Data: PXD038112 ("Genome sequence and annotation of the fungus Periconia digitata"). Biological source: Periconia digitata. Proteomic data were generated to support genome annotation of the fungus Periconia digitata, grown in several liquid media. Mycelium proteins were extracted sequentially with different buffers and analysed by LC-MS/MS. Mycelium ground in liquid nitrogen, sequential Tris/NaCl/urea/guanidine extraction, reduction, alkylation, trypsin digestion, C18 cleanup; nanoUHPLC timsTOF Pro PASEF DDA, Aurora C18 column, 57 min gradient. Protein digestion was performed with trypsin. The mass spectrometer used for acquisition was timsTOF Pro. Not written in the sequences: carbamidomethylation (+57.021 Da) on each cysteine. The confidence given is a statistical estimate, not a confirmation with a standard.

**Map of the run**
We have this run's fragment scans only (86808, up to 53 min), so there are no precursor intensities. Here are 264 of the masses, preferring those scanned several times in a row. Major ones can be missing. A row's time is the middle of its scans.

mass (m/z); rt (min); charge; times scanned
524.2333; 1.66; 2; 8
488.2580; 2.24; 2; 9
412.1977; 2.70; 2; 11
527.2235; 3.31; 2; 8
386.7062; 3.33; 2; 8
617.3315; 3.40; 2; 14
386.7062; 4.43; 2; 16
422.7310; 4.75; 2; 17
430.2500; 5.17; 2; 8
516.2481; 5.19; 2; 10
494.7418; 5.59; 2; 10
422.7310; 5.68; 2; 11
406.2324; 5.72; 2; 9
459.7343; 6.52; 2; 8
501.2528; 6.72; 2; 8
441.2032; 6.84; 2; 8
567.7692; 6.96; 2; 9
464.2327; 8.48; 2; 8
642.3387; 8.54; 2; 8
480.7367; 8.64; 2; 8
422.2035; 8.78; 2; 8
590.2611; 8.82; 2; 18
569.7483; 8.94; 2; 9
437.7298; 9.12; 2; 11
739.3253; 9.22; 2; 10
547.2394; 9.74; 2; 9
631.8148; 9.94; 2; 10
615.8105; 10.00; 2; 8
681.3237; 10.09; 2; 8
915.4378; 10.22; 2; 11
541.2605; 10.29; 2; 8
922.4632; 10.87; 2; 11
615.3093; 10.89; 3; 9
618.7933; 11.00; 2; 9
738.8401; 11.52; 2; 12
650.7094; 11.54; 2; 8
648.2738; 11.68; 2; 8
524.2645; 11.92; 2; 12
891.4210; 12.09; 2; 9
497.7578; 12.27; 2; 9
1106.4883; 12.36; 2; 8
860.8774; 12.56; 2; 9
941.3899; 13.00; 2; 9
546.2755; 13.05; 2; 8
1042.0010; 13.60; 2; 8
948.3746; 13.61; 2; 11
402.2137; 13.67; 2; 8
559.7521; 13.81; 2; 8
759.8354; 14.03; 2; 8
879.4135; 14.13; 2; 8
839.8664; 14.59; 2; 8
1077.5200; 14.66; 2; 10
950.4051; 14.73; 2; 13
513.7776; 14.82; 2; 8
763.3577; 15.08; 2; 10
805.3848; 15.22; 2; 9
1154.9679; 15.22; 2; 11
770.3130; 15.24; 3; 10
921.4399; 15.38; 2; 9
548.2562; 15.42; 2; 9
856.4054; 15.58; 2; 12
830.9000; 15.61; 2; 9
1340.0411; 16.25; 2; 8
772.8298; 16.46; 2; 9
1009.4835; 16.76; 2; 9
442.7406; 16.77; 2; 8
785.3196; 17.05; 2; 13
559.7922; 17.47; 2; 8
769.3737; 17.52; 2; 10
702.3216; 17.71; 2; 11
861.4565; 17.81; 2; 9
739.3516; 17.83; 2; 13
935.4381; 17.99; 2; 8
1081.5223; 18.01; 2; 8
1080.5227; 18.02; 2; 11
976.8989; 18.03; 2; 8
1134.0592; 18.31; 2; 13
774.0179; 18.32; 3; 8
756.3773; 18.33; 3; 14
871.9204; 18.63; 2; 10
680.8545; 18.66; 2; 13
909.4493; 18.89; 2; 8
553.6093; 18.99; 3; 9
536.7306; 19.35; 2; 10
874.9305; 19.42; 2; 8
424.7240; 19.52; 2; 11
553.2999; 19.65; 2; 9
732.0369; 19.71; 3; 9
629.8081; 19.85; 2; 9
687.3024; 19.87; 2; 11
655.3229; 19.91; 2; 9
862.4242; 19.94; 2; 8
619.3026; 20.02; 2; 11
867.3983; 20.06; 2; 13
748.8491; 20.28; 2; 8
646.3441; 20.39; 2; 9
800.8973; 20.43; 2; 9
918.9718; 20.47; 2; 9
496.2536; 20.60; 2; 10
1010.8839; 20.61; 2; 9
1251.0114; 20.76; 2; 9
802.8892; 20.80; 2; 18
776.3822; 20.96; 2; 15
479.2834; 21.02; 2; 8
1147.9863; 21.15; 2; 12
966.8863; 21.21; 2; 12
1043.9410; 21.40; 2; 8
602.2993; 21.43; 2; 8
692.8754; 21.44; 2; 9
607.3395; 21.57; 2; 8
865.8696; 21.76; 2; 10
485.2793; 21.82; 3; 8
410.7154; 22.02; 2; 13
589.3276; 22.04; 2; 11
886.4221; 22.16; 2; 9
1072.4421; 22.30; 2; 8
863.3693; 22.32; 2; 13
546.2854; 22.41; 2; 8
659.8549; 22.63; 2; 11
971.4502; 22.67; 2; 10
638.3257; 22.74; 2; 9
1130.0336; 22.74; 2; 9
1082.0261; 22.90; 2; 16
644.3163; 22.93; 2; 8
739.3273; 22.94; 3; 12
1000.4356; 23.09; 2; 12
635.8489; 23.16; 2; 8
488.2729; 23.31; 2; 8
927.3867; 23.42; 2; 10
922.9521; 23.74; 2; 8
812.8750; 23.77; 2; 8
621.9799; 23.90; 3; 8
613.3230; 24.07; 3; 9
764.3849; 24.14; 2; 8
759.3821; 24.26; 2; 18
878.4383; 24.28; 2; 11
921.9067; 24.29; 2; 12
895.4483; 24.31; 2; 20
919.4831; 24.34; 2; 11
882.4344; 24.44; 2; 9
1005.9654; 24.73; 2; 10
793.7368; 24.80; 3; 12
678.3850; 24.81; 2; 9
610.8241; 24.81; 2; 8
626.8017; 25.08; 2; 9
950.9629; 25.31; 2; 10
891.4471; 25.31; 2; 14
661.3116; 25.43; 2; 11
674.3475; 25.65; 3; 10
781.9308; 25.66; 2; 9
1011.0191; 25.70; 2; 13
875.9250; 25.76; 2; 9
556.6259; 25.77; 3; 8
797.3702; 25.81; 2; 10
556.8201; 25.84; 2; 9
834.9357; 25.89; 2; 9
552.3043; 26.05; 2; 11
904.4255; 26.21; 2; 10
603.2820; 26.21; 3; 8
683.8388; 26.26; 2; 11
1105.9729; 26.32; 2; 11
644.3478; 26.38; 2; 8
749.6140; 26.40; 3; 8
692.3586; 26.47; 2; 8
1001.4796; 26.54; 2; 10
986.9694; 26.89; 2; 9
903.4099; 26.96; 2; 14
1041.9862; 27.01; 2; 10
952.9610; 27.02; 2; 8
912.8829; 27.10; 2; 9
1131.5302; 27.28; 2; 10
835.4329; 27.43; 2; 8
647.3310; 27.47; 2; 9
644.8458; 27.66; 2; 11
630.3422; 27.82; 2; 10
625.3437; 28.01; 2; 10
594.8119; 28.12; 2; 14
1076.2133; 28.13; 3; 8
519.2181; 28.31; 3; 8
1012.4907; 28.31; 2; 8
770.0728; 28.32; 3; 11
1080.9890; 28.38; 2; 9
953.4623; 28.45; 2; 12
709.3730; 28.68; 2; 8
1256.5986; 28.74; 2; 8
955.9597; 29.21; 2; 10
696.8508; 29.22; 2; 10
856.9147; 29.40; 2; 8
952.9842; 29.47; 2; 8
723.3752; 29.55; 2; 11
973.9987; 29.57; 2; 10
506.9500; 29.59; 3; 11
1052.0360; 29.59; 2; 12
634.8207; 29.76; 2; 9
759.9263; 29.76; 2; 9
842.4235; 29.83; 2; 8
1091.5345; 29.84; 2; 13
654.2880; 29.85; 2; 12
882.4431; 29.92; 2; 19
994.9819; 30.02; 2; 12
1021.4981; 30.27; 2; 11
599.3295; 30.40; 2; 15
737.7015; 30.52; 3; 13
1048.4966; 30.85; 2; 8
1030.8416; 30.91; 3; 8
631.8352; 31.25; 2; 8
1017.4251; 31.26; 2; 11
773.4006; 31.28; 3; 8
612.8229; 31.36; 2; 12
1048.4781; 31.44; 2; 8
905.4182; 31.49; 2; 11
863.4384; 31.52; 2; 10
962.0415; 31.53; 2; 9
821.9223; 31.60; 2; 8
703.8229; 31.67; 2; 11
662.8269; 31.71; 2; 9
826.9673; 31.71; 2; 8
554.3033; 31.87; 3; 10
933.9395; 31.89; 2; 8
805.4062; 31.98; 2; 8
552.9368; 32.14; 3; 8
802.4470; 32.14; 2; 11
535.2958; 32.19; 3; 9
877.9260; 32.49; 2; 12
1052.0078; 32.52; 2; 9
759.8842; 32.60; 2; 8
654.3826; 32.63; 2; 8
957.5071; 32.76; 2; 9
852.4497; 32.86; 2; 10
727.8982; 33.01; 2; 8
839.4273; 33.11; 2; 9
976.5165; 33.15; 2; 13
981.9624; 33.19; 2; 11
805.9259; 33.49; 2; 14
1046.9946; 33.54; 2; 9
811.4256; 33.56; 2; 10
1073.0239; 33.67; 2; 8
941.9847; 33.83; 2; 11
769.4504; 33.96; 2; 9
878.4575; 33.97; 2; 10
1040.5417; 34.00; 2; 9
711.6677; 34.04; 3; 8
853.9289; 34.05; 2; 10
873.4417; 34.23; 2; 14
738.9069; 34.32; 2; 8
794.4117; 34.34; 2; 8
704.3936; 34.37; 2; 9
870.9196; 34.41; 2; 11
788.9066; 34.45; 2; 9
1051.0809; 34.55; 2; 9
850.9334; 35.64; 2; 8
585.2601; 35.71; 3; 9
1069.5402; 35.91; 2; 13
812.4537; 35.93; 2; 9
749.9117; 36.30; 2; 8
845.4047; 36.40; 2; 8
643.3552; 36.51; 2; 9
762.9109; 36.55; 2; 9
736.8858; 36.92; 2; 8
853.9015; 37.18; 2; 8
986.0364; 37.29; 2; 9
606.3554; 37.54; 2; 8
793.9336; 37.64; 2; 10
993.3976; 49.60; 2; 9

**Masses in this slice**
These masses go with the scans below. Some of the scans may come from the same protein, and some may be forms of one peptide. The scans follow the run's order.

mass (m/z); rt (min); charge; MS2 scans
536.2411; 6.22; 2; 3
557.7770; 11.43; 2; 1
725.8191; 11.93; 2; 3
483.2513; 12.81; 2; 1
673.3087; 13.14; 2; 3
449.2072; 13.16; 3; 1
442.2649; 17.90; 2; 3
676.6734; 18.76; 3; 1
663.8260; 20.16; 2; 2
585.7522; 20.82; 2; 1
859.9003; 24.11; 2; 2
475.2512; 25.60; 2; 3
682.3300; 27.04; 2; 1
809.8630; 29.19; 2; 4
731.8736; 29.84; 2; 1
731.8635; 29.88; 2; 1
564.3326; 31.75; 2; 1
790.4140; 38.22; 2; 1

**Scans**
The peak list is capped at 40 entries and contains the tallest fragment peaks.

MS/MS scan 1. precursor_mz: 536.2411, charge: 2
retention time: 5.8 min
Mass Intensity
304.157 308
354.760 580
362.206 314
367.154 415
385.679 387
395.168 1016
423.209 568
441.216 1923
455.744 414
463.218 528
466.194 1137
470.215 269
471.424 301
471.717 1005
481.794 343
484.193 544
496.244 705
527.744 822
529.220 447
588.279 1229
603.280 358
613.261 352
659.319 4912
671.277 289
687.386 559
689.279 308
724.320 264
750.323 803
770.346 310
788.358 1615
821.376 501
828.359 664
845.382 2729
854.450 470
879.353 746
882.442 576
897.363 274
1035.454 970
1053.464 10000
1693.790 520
Fragment annotation: 304.157 = y2, 441.216 = y3, 588.279 = y4, 659.319 = y5, 788.358 = y6, 845.382 = y7, 471.717 = y8++, 484.193 = b5, 897.363 = b8, 423.209 = y3-H2O, 770.346 = y6-H2O, 385.679 = y6-H2O++, 828.359 = y7-NH3, 466.194 = b5-H2O, 613.261 = b6-H2O, 750.323 = b7-H2O, 879.353 = b8-H2O
Match: EPGEAFHER
How sure: confident
Protein: PCI domain-containing protein (PDIGIT_LOCUS7693, A0A9W4UER1)

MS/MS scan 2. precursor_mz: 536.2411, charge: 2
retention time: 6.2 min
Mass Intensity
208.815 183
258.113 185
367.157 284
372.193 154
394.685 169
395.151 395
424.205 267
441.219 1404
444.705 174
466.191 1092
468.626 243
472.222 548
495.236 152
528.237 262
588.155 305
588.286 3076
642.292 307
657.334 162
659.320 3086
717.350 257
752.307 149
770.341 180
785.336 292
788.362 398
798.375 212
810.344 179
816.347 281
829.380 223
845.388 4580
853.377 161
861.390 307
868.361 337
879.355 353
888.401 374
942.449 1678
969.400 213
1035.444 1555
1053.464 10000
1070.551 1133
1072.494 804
The same precursor as scan 1 and at about the same time. Shared peaks include scan 1's y3, y4, y5, y6 and y7.
Fragment annotation: 441.219 = y3, 588.286 = y4, 659.320 = y5, 788.362 = y6, 394.685 = y6++, 845.388 = y7, 942.449 = y8, 642.292 = y5-NH3, 395.151 = b4-H2O, 466.191 = b5-H2O, 879.355 = b8-H2O
Match: EPGEAFHER
How sure: confident
Protein: PCI domain-containing protein (PDIGIT_LOCUS7693, A0A9W4UER1)

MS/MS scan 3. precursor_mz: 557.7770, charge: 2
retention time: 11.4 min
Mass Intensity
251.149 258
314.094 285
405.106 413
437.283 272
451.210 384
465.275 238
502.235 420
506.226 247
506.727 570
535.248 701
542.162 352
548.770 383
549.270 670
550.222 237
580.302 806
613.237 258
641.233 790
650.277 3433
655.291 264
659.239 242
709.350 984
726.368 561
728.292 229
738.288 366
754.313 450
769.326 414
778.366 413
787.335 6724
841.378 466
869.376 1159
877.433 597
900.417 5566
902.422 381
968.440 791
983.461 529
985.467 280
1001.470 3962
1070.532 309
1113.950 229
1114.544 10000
Fragment annotation: 535.248 = y4, 650.277 = y5, 787.335 = y6, 900.417 = y7, 1001.470 = y8, 465.275 = b4, 580.302 = b5, 709.350 = b6, 869.376 = b7, 968.440 = b8, 769.326 = y6-H2O, 983.461 = y8-H2O, 437.283 = a4, 841.378 = a7, 548.770 = p-H2O++, 549.270 = p-NH3++, 1114.544 = p, 251.149 = internal-LH, 405.106 = internal-DEC, 542.162 = internal-HDEC
Match: LTLHDECVK
How sure: confident
Protein: PCI domain-containing protein (PDIGIT_LOCUS7693, A0A9W4UER1)

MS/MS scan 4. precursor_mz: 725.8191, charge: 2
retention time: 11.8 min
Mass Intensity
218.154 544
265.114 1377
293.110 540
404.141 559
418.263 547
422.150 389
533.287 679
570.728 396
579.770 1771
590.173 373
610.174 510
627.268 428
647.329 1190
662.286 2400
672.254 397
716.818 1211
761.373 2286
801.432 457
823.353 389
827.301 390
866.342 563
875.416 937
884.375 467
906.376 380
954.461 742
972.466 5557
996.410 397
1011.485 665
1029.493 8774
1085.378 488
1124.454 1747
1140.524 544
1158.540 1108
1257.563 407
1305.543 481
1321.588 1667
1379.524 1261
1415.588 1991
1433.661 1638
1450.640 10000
Fragment annotation: 418.263 = y4, 533.287 = y5, 647.329 = y6, 761.373 = y7, 875.416 = y8, 972.466 = y9, 1029.493 = y10, 1158.540 = y11, 579.770 = y11++, 1321.588 = y12, 293.110 = b2, 422.150 = b3, 954.461 = y9-H2O, 1011.485 = y10-H2O, 1140.524 = y11-H2O, 404.141 = b3-H2O, 672.254 = b6-H2O, 265.114 = a2, 716.818 = p-H2O++, 1450.640 = p
Match: EYEGPNNNDSLAK
How sure: confident
Protein: GPN-loop GTPase (PDIGIT_LOCUS1203, A0A9W4U372)

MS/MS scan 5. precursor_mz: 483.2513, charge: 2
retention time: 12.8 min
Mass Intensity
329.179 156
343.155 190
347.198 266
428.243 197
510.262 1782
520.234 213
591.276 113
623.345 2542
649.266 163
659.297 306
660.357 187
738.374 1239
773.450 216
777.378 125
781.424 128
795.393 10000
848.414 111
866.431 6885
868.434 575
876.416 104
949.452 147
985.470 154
Fragment annotation: 347.198 = y3, 510.262 = y4, 623.345 = y5, 738.374 = y6, 795.393 = y7, 866.431 = y8, 343.155 = b4, 777.378 = y7-H2O, 848.414 = y8-H2O
Match: VAGDIYATR
How sure: confident
Protein: PCI domain-containing protein (PDIGIT_LOCUS7693, A0A9W4UER1)

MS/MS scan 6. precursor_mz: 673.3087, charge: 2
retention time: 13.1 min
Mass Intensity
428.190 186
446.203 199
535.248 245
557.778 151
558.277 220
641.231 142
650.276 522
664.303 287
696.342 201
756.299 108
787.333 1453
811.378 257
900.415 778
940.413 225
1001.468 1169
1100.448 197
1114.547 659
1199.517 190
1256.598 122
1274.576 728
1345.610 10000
Against scan 3, the neutral mass is about 231.06 Da heavier. The peaks in common include that scan's y4, y5, y6, y7 and y8. Shifted by that mass: scan 3's b4 to 696.342 (b6 here), b5 to 811.378 (b7 here), b6 to 940.413 (b8 here), b7 to 1100.448 (b9 here), b8 to 1199.517 (b10 here).
Fragment annotation: 535.248 = y4, 650.276 = y5, 787.333 = y6, 900.415 = y7, 1001.468 = y8, 1114.547 = y9, 557.778 = y9++, 1274.576 = y10, 446.203 = b4, 696.342 = b6, 811.378 = b7, 940.413 = b8, 1100.448 = b9, 1199.517 = b10, 428.190 = b4-H2O, 664.303 = p-H2O++, 1345.610 = p
Match: ACLTLHDECVK
How sure: confident
Protein: PCI domain-containing protein (PDIGIT_LOCUS7693, A0A9W4UER1)

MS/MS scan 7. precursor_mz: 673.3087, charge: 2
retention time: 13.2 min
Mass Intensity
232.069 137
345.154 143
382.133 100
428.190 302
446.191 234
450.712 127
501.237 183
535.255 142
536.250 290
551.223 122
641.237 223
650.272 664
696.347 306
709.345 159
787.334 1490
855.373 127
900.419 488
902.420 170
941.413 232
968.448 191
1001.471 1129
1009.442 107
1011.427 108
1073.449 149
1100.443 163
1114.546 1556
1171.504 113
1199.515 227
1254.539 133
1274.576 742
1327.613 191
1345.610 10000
The same precursor as scan 6 and at about the same time. Recurring here: that scan's b10, y4, y5, y6, y7, y8, y9 and y10.
Fragment annotation: 535.255 = y4, 650.272 = y5, 787.334 = y6, 900.419 = y7, 450.712 = y7++, 1001.471 = y8, 501.237 = y8++, 1114.546 = y9, 1274.576 = y10, 232.069 = b2, 345.154 = b3, 696.347 = b6, 1100.443 = b9, 1199.515 = b10, 428.190 = b4-H2O, 1345.610 = p, 382.133 = internal-HDE
Match: ACLTLHDECVK
How sure: confident
Protein: PCI domain-containing protein (PDIGIT_LOCUS7693, A0A9W4UER1)

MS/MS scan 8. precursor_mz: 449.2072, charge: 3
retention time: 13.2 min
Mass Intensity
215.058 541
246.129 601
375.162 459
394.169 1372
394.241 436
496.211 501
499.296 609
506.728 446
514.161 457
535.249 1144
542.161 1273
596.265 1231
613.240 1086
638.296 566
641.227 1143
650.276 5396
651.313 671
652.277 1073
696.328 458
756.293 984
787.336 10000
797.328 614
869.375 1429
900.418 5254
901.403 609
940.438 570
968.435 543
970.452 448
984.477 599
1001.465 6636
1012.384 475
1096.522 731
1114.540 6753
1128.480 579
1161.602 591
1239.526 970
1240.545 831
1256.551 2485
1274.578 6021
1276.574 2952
Same neutral mass as scan 6, at another charge and at about the same time. Recurring here: scan 6's y4, y5, y6, y7, y8, y9 and y10.
Fragment annotation: 535.249 = y4, 650.276 = y5, 787.336 = y6, 394.169 = y6++, 900.418 = y7, 1001.465 = y8, 1114.540 = y9, 1274.578 = y10, 542.161 = internal-HDEC
Match: ACLTLHDECVK
How sure: confident
Protein: PCI domain-containing protein (PDIGIT_LOCUS7693, A0A9W4UER1)

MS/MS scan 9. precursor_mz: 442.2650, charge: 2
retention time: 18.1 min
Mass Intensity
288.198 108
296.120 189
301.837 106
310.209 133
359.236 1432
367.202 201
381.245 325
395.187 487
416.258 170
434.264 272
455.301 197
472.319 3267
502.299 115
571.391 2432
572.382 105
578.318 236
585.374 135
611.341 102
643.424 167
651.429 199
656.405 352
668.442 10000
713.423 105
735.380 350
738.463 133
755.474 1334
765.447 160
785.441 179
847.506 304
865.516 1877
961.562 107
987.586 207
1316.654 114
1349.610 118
Fragment annotation: 288.198 = y2, 359.236 = y3, 472.319 = y4, 571.391 = y5, 668.442 = y6, 755.474 = y7, 455.301 = y4-NH3, 296.120 = b3-NH3, 395.187 = b4-NH3, 578.318 = b6-H2O, 310.209 = internal-PVI, 381.245 = internal-PVIA
Match: QSPVIAIR
How sure: confident
Protein: PCI domain-containing protein (PDIGIT_LOCUS7693, A0A9W4UER1)

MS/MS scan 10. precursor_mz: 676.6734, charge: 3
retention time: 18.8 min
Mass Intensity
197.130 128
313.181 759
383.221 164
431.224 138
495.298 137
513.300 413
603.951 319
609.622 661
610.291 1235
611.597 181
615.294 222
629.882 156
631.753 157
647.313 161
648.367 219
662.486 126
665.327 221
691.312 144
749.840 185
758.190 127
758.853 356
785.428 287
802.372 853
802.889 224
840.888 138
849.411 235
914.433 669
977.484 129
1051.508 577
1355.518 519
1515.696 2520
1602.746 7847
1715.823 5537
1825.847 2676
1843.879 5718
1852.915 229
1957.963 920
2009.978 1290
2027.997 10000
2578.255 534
Fragment annotation: 648.367 = y6, 785.428 = y7, 1051.508 = y9, 1515.696 = y13, 1602.746 = y14, 1715.823 = y15, 1843.879 = y16, 615.294 = y16+++, 313.181 = b3, 513.300 = b5, 977.484 = b9, 749.840 = y13-NH3++, 849.411 = y15-H2O++, 1825.847 = y16-H2O, 495.298 = b5-H2O, 2027.997 = p
Match: AIQLSYTEAHEHLTSATR
How sure: probable
Protein: PCI domain-containing protein (PDIGIT_LOCUS7693, A0A9W4UER1)

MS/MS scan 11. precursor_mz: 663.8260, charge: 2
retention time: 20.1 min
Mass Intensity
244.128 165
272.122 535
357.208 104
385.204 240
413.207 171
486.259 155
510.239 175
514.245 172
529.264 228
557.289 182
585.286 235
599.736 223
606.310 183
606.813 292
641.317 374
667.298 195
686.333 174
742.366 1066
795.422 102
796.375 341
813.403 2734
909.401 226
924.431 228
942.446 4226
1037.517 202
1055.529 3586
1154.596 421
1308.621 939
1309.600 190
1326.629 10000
Fragment annotation: 413.207 = y3, 641.317 = y5, 742.366 = y6, 813.403 = y7, 942.446 = y8, 1055.529 = y9, 1154.596 = y10, 606.310 = y11++, 272.122 = b3, 385.204 = b4, 514.245 = b5, 585.286 = b6, 686.333 = b7, 796.375 = y7-NH3, 924.431 = y8-H2O, 1037.517 = y9-H2O, 244.128 = a3, 357.208 = a4, 557.289 = a6
Match: DGVIEATIDHEK
How sure: confident
Protein: PCI domain-containing protein (PDIGIT_LOCUS7693, A0A9W4UER1)

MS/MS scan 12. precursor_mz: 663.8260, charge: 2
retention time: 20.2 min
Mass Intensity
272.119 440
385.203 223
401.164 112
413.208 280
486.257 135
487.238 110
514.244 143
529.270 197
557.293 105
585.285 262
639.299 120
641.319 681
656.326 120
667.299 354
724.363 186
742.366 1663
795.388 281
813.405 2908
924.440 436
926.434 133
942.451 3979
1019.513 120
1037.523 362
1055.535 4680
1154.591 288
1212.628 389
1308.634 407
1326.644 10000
Same precursor as scan 11 and at about the same time. The peaks in common include that scan's b6, y3, y5, y6, y7, y8, y9 and y10.
Fragment annotation: 413.208 = y3, 641.319 = y5, 742.366 = y6, 813.405 = y7, 942.451 = y8, 1055.535 = y9, 1154.591 = y10, 272.119 = b3, 385.203 = b4, 514.244 = b5, 585.285 = b6, 724.363 = y6-H2O, 795.388 = y7-H2O, 924.440 = y8-H2O, 1037.523 = y9-H2O, 1326.644 = p
Match: DGVIEATIDHEK
How sure: confident
Protein: PCI domain-containing protein (PDIGIT_LOCUS7693, A0A9W4UER1)

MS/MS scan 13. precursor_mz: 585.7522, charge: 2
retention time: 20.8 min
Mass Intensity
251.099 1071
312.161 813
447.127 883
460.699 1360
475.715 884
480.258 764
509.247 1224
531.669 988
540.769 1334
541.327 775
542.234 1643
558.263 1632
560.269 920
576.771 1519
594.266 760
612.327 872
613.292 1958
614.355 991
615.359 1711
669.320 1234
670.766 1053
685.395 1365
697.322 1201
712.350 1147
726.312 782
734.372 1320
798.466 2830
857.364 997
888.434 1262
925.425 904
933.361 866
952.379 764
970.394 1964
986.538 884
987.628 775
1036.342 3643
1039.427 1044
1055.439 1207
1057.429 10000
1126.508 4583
Fragment annotation: 480.258 = y4, 726.312 = y6, 970.394 = y8, 1057.429 = y9, 594.266 = y5-NH3, 952.379 = y8-H2O, 1039.427 = y9-H2O
Match: ISDEDMSFAR
How sure: probable
Protein: GPN-loop GTPase (PDIGIT_LOCUS1203, A0A9W4U372)

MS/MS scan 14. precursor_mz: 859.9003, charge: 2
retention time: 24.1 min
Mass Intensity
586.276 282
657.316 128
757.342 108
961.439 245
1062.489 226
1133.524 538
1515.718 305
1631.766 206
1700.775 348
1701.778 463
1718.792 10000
Fragment annotation: 961.439 = y8, 1062.489 = y9, 1133.524 = y10, 1631.766 = y15, 586.276 = b6, 657.316 = b7, 1718.792 = p
Match: SPTNSVATGFYQTSMK
How sure: probable
Protein: PCI domain-containing protein (PDIGIT_LOCUS7693, A0A9W4UER1)

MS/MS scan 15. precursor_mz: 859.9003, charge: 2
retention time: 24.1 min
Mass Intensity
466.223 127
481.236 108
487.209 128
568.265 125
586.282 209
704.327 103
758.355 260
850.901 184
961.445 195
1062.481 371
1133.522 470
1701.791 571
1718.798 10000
The same precursor as scan 14 and at about the same time. Shared peaks include scan 14's b6, y8, y9 and y10.
Fragment annotation: 466.223 = y4, 961.445 = y8, 1062.481 = y9, 1133.522 = y10, 487.209 = b5, 586.282 = b6, 758.355 = b8, 568.265 = b6-H2O, 850.901 = p-H2O++, 1718.798 = p
Match: SPTNSVATGFYQTSMK
How sure: probable
Protein: PCI domain-containing protein (PDIGIT_LOCUS7693, A0A9W4UER1)

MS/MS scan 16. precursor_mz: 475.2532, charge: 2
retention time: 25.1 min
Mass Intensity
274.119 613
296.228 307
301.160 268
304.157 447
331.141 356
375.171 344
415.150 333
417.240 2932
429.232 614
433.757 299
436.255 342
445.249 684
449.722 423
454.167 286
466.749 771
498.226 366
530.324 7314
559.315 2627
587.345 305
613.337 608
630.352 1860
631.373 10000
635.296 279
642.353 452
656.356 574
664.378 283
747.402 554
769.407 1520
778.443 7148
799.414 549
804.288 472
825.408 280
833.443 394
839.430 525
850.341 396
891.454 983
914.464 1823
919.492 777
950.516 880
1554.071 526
Fragment annotation: 304.157 = y2, 417.240 = y3, 530.324 = y4, 631.373 = y5, 778.443 = y6, 466.749 = p-NH3++
Match: GNFTLLER
How sure: confident
Protein: PCI domain-containing protein (PDIGIT_LOCUS7693, A0A9W4UER1)

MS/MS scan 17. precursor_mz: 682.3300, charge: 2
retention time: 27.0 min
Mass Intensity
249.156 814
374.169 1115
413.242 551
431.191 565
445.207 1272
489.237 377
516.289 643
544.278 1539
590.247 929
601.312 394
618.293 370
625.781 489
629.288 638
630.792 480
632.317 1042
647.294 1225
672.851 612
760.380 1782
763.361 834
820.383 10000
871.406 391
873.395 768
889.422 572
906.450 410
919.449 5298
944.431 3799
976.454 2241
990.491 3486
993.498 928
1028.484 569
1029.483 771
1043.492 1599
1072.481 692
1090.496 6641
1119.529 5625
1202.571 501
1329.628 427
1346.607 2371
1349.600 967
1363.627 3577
Fragment annotation: 632.317 = y6, 763.361 = y7, 820.383 = y8, 919.449 = y9, 990.491 = y10, 1119.529 = y11, 625.781 = y12++, 374.169 = b3, 445.207 = b4, 544.278 = b5, 601.312 = b6, 431.191 = internal-MEAV
Match: LMEAVGMDGEAIK
How sure: confident
Protein: PCI domain-containing protein (PDIGIT_LOCUS7693, A0A9W4UER1)

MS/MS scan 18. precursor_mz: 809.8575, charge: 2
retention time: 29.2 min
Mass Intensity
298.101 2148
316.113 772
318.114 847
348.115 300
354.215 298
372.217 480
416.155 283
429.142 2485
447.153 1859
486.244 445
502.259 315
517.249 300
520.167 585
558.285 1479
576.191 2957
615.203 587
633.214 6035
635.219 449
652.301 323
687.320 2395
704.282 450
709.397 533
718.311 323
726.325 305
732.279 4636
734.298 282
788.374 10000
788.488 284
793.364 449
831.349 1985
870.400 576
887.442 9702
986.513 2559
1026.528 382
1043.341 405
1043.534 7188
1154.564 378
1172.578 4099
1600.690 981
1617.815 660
Fragment annotation: 372.217 = y3, 558.285 = y5, 687.320 = y6, 788.374 = y7, 887.442 = y8, 986.513 = y9, 1043.534 = y10, 1172.578 = y11, 652.301 = y12++, 316.113 = b3, 447.153 = b4, 576.191 = b5, 633.214 = b6, 732.279 = b7, 831.349 = b8, 870.400 = y8-NH3, 1154.564 = y11-H2O, 298.101 = b3-H2O, 429.142 = b4-H2O, 615.203 = b6-H2O
Match: [Acetyl]-ADSMEGVVTEGEQPK
How sure: confident
Protein: PCI domain-containing protein (PDIGIT_LOCUS7693, A0A9W4UER1)

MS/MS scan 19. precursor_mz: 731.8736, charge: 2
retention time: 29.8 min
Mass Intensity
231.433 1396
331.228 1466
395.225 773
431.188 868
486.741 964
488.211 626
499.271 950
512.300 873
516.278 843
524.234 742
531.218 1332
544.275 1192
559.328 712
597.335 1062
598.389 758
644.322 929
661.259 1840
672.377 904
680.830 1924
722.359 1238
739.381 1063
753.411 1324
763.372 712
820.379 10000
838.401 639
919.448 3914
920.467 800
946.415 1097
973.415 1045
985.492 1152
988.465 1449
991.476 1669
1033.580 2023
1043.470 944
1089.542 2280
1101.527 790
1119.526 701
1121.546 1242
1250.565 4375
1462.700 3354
Relative to scan 17, this peptide measures about 99.09 Da heavier. Recurring here: that scan's y8, y9 and y11.
Fragment annotation: 331.228 = y3, 820.379 = y8, 919.448 = y9, 1119.526 = y11, 1250.565 = y12, 544.275 = b5, 486.741 = y10-H2O++, 516.278 = a5
Match: VLMEAVGMDGEAIK
How sure: probable
Protein: PCI domain-containing protein (PDIGIT_LOCUS7693, A0A9W4UER1)

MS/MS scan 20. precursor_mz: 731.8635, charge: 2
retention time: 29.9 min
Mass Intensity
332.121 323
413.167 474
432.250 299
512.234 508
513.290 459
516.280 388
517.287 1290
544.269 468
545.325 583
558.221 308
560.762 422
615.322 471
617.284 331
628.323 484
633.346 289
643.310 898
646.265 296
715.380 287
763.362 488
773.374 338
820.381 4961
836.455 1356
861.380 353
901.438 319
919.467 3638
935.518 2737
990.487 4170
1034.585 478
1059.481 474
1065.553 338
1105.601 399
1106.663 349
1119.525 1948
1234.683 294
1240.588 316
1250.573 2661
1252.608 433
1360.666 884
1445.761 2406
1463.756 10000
Same precursor as scan 19 and at about the same time. The peaks in common include that scan's b5, y8, y11 and y12.
Fragment annotation: 517.287 = y5, 763.362 = y7, 820.381 = y8, 990.487 = y10, 1119.525 = y11, 1250.573 = y12, 544.269 = b5, 901.438 = y9-H2O, 617.284 = y12-NH3++, 516.280 = a5
Match: VLMEAVGMDGEAIK
How sure: probable
Protein: PCI domain-containing protein (PDIGIT_LOCUS7693, A0A9W4UER1)

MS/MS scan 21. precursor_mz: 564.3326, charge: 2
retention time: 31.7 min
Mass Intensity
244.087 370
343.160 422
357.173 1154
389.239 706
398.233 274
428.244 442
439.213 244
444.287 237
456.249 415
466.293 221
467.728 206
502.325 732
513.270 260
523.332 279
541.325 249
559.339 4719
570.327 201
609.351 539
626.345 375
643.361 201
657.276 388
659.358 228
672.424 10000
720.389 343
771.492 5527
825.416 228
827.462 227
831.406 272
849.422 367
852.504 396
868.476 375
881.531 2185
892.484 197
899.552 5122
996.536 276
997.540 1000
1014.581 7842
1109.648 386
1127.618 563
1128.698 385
Fragment annotation: 389.239 = y3, 502.325 = y4, 559.339 = y5, 672.424 = y6, 771.492 = y7, 899.552 = y8, 1014.581 = y9, 357.173 = b3, 456.249 = b4, 626.345 = b6, 852.504 = b8, 541.325 = y5-H2O, 881.531 = y8-H2O, 997.540 = y9-NH3, 439.213 = b4-NH3, 428.244 = a4, 343.160 = internal-DQV
Match: IDQVIGLLEK
How sure: confident
Protein: GPN-loop GTPase (PDIGIT_LOCUS1203, A0A9W4U372)

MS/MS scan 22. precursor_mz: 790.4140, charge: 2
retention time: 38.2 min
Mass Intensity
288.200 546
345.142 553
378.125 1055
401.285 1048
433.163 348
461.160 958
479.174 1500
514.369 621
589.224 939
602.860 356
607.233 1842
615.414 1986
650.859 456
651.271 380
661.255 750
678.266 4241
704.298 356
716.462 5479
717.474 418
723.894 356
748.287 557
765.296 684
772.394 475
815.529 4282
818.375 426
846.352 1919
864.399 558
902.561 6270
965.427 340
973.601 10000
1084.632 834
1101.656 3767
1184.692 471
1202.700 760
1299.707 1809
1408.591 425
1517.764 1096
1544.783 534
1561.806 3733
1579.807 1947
Fragment annotation: 288.200 = y2, 401.285 = y3, 514.369 = y4, 615.414 = y5, 716.462 = y6, 815.529 = y7, 902.561 = y8, 973.601 = y9, 1101.656 = y10, 1202.700 = y11, 378.125 = b3, 479.174 = b4, 607.233 = b5, 678.266 = b6, 765.296 = b7, 965.427 = b9, 1084.632 = y10-NH3, 1184.692 = y11-H2O, 1299.707 = y12-H2O, 650.859 = y12-NH3++, 723.894 = y13-H2O++, 461.160 = b4-H2O, 589.224 = b5-H2O, 846.352 = b8-H2O
Match: DFDTQASVTTLLLR
How sure: confident
Protein: PCI domain-containing protein (PDIGIT_LOCUS7693, A0A9W4UER1)

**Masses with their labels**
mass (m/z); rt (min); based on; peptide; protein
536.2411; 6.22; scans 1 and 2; EPGEAFHER; PCI domain-containing protein (A0A9W4UER1)
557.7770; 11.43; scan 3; LTLHDECVK; PCI domain-containing protein (A0A9W4UER1)
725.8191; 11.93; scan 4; EYEGPNNNDSLAK; GPN-loop GTPase (A0A9W4U372)
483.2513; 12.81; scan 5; VAGDIYATR; PCI domain-containing protein (A0A9W4UER1)
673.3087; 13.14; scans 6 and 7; ACLTLHDECVK; PCI domain-containing protein (A0A9W4UER1)
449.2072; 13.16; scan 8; ACLTLHDECVK; PCI domain-containing protein (A0A9W4UER1)
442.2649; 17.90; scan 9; QSPVIAIR; PCI domain-containing protein (A0A9W4UER1)
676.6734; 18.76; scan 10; AIQLSYTEAHEHLTSATR; PCI domain-containing protein (A0A9W4UER1)
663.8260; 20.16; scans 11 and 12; DGVIEATIDHEK; PCI domain-containing protein (A0A9W4UER1)
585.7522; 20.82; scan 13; ISDEDMSFAR; GPN-loop GTPase (A0A9W4U372)
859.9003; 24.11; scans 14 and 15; SPTNSVATGFYQTSMK; PCI domain-containing protein (A0A9W4UER1)
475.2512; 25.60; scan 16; GNFTLLER; PCI domain-containing protein (A0A9W4UER1)
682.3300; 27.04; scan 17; LMEAVGMDGEAIK; PCI domain-containing protein (A0A9W4UER1)
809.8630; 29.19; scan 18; [Acetyl]-ADSMEGVVTEGEQPK; PCI domain-containing protein (A0A9W4UER1)
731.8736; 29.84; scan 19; VLMEAVGMDGEAIK; PCI domain-containing protein (A0A9W4UER1)
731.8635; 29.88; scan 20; VLMEAVGMDGEAIK; PCI domain-containing protein (A0A9W4UER1)
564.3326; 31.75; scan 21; IDQVIGLLEK; GPN-loop GTPase (A0A9W4U372)
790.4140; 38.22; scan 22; DFDTQASVTTLLLR; PCI domain-containing protein (A0A9W4UER1)

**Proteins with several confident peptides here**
- Scans 1, 2, 3, 5, 6, 7, 8, 9, 10, 11, 12, 14, 15, 16, 17, 18, 19, 20 and 22: 13 peptides of PCI domain-containing protein (PDIGIT_LOCUS7693, A0A9W4UER1). These scans cover residues 2-16, 30-37, 83-96, 186-193, 208-221, 262-279, 281-296, 410-421, 428-445 and 448-458 of its 505 residues.
- Scans 4, 13 and 21: 3 peptides of GPN-loop GTPase (PDIGIT_LOCUS1203, A0A9W4U372). These scans cover residues 102-111, 393-405 and 413-422 of its 430 residues.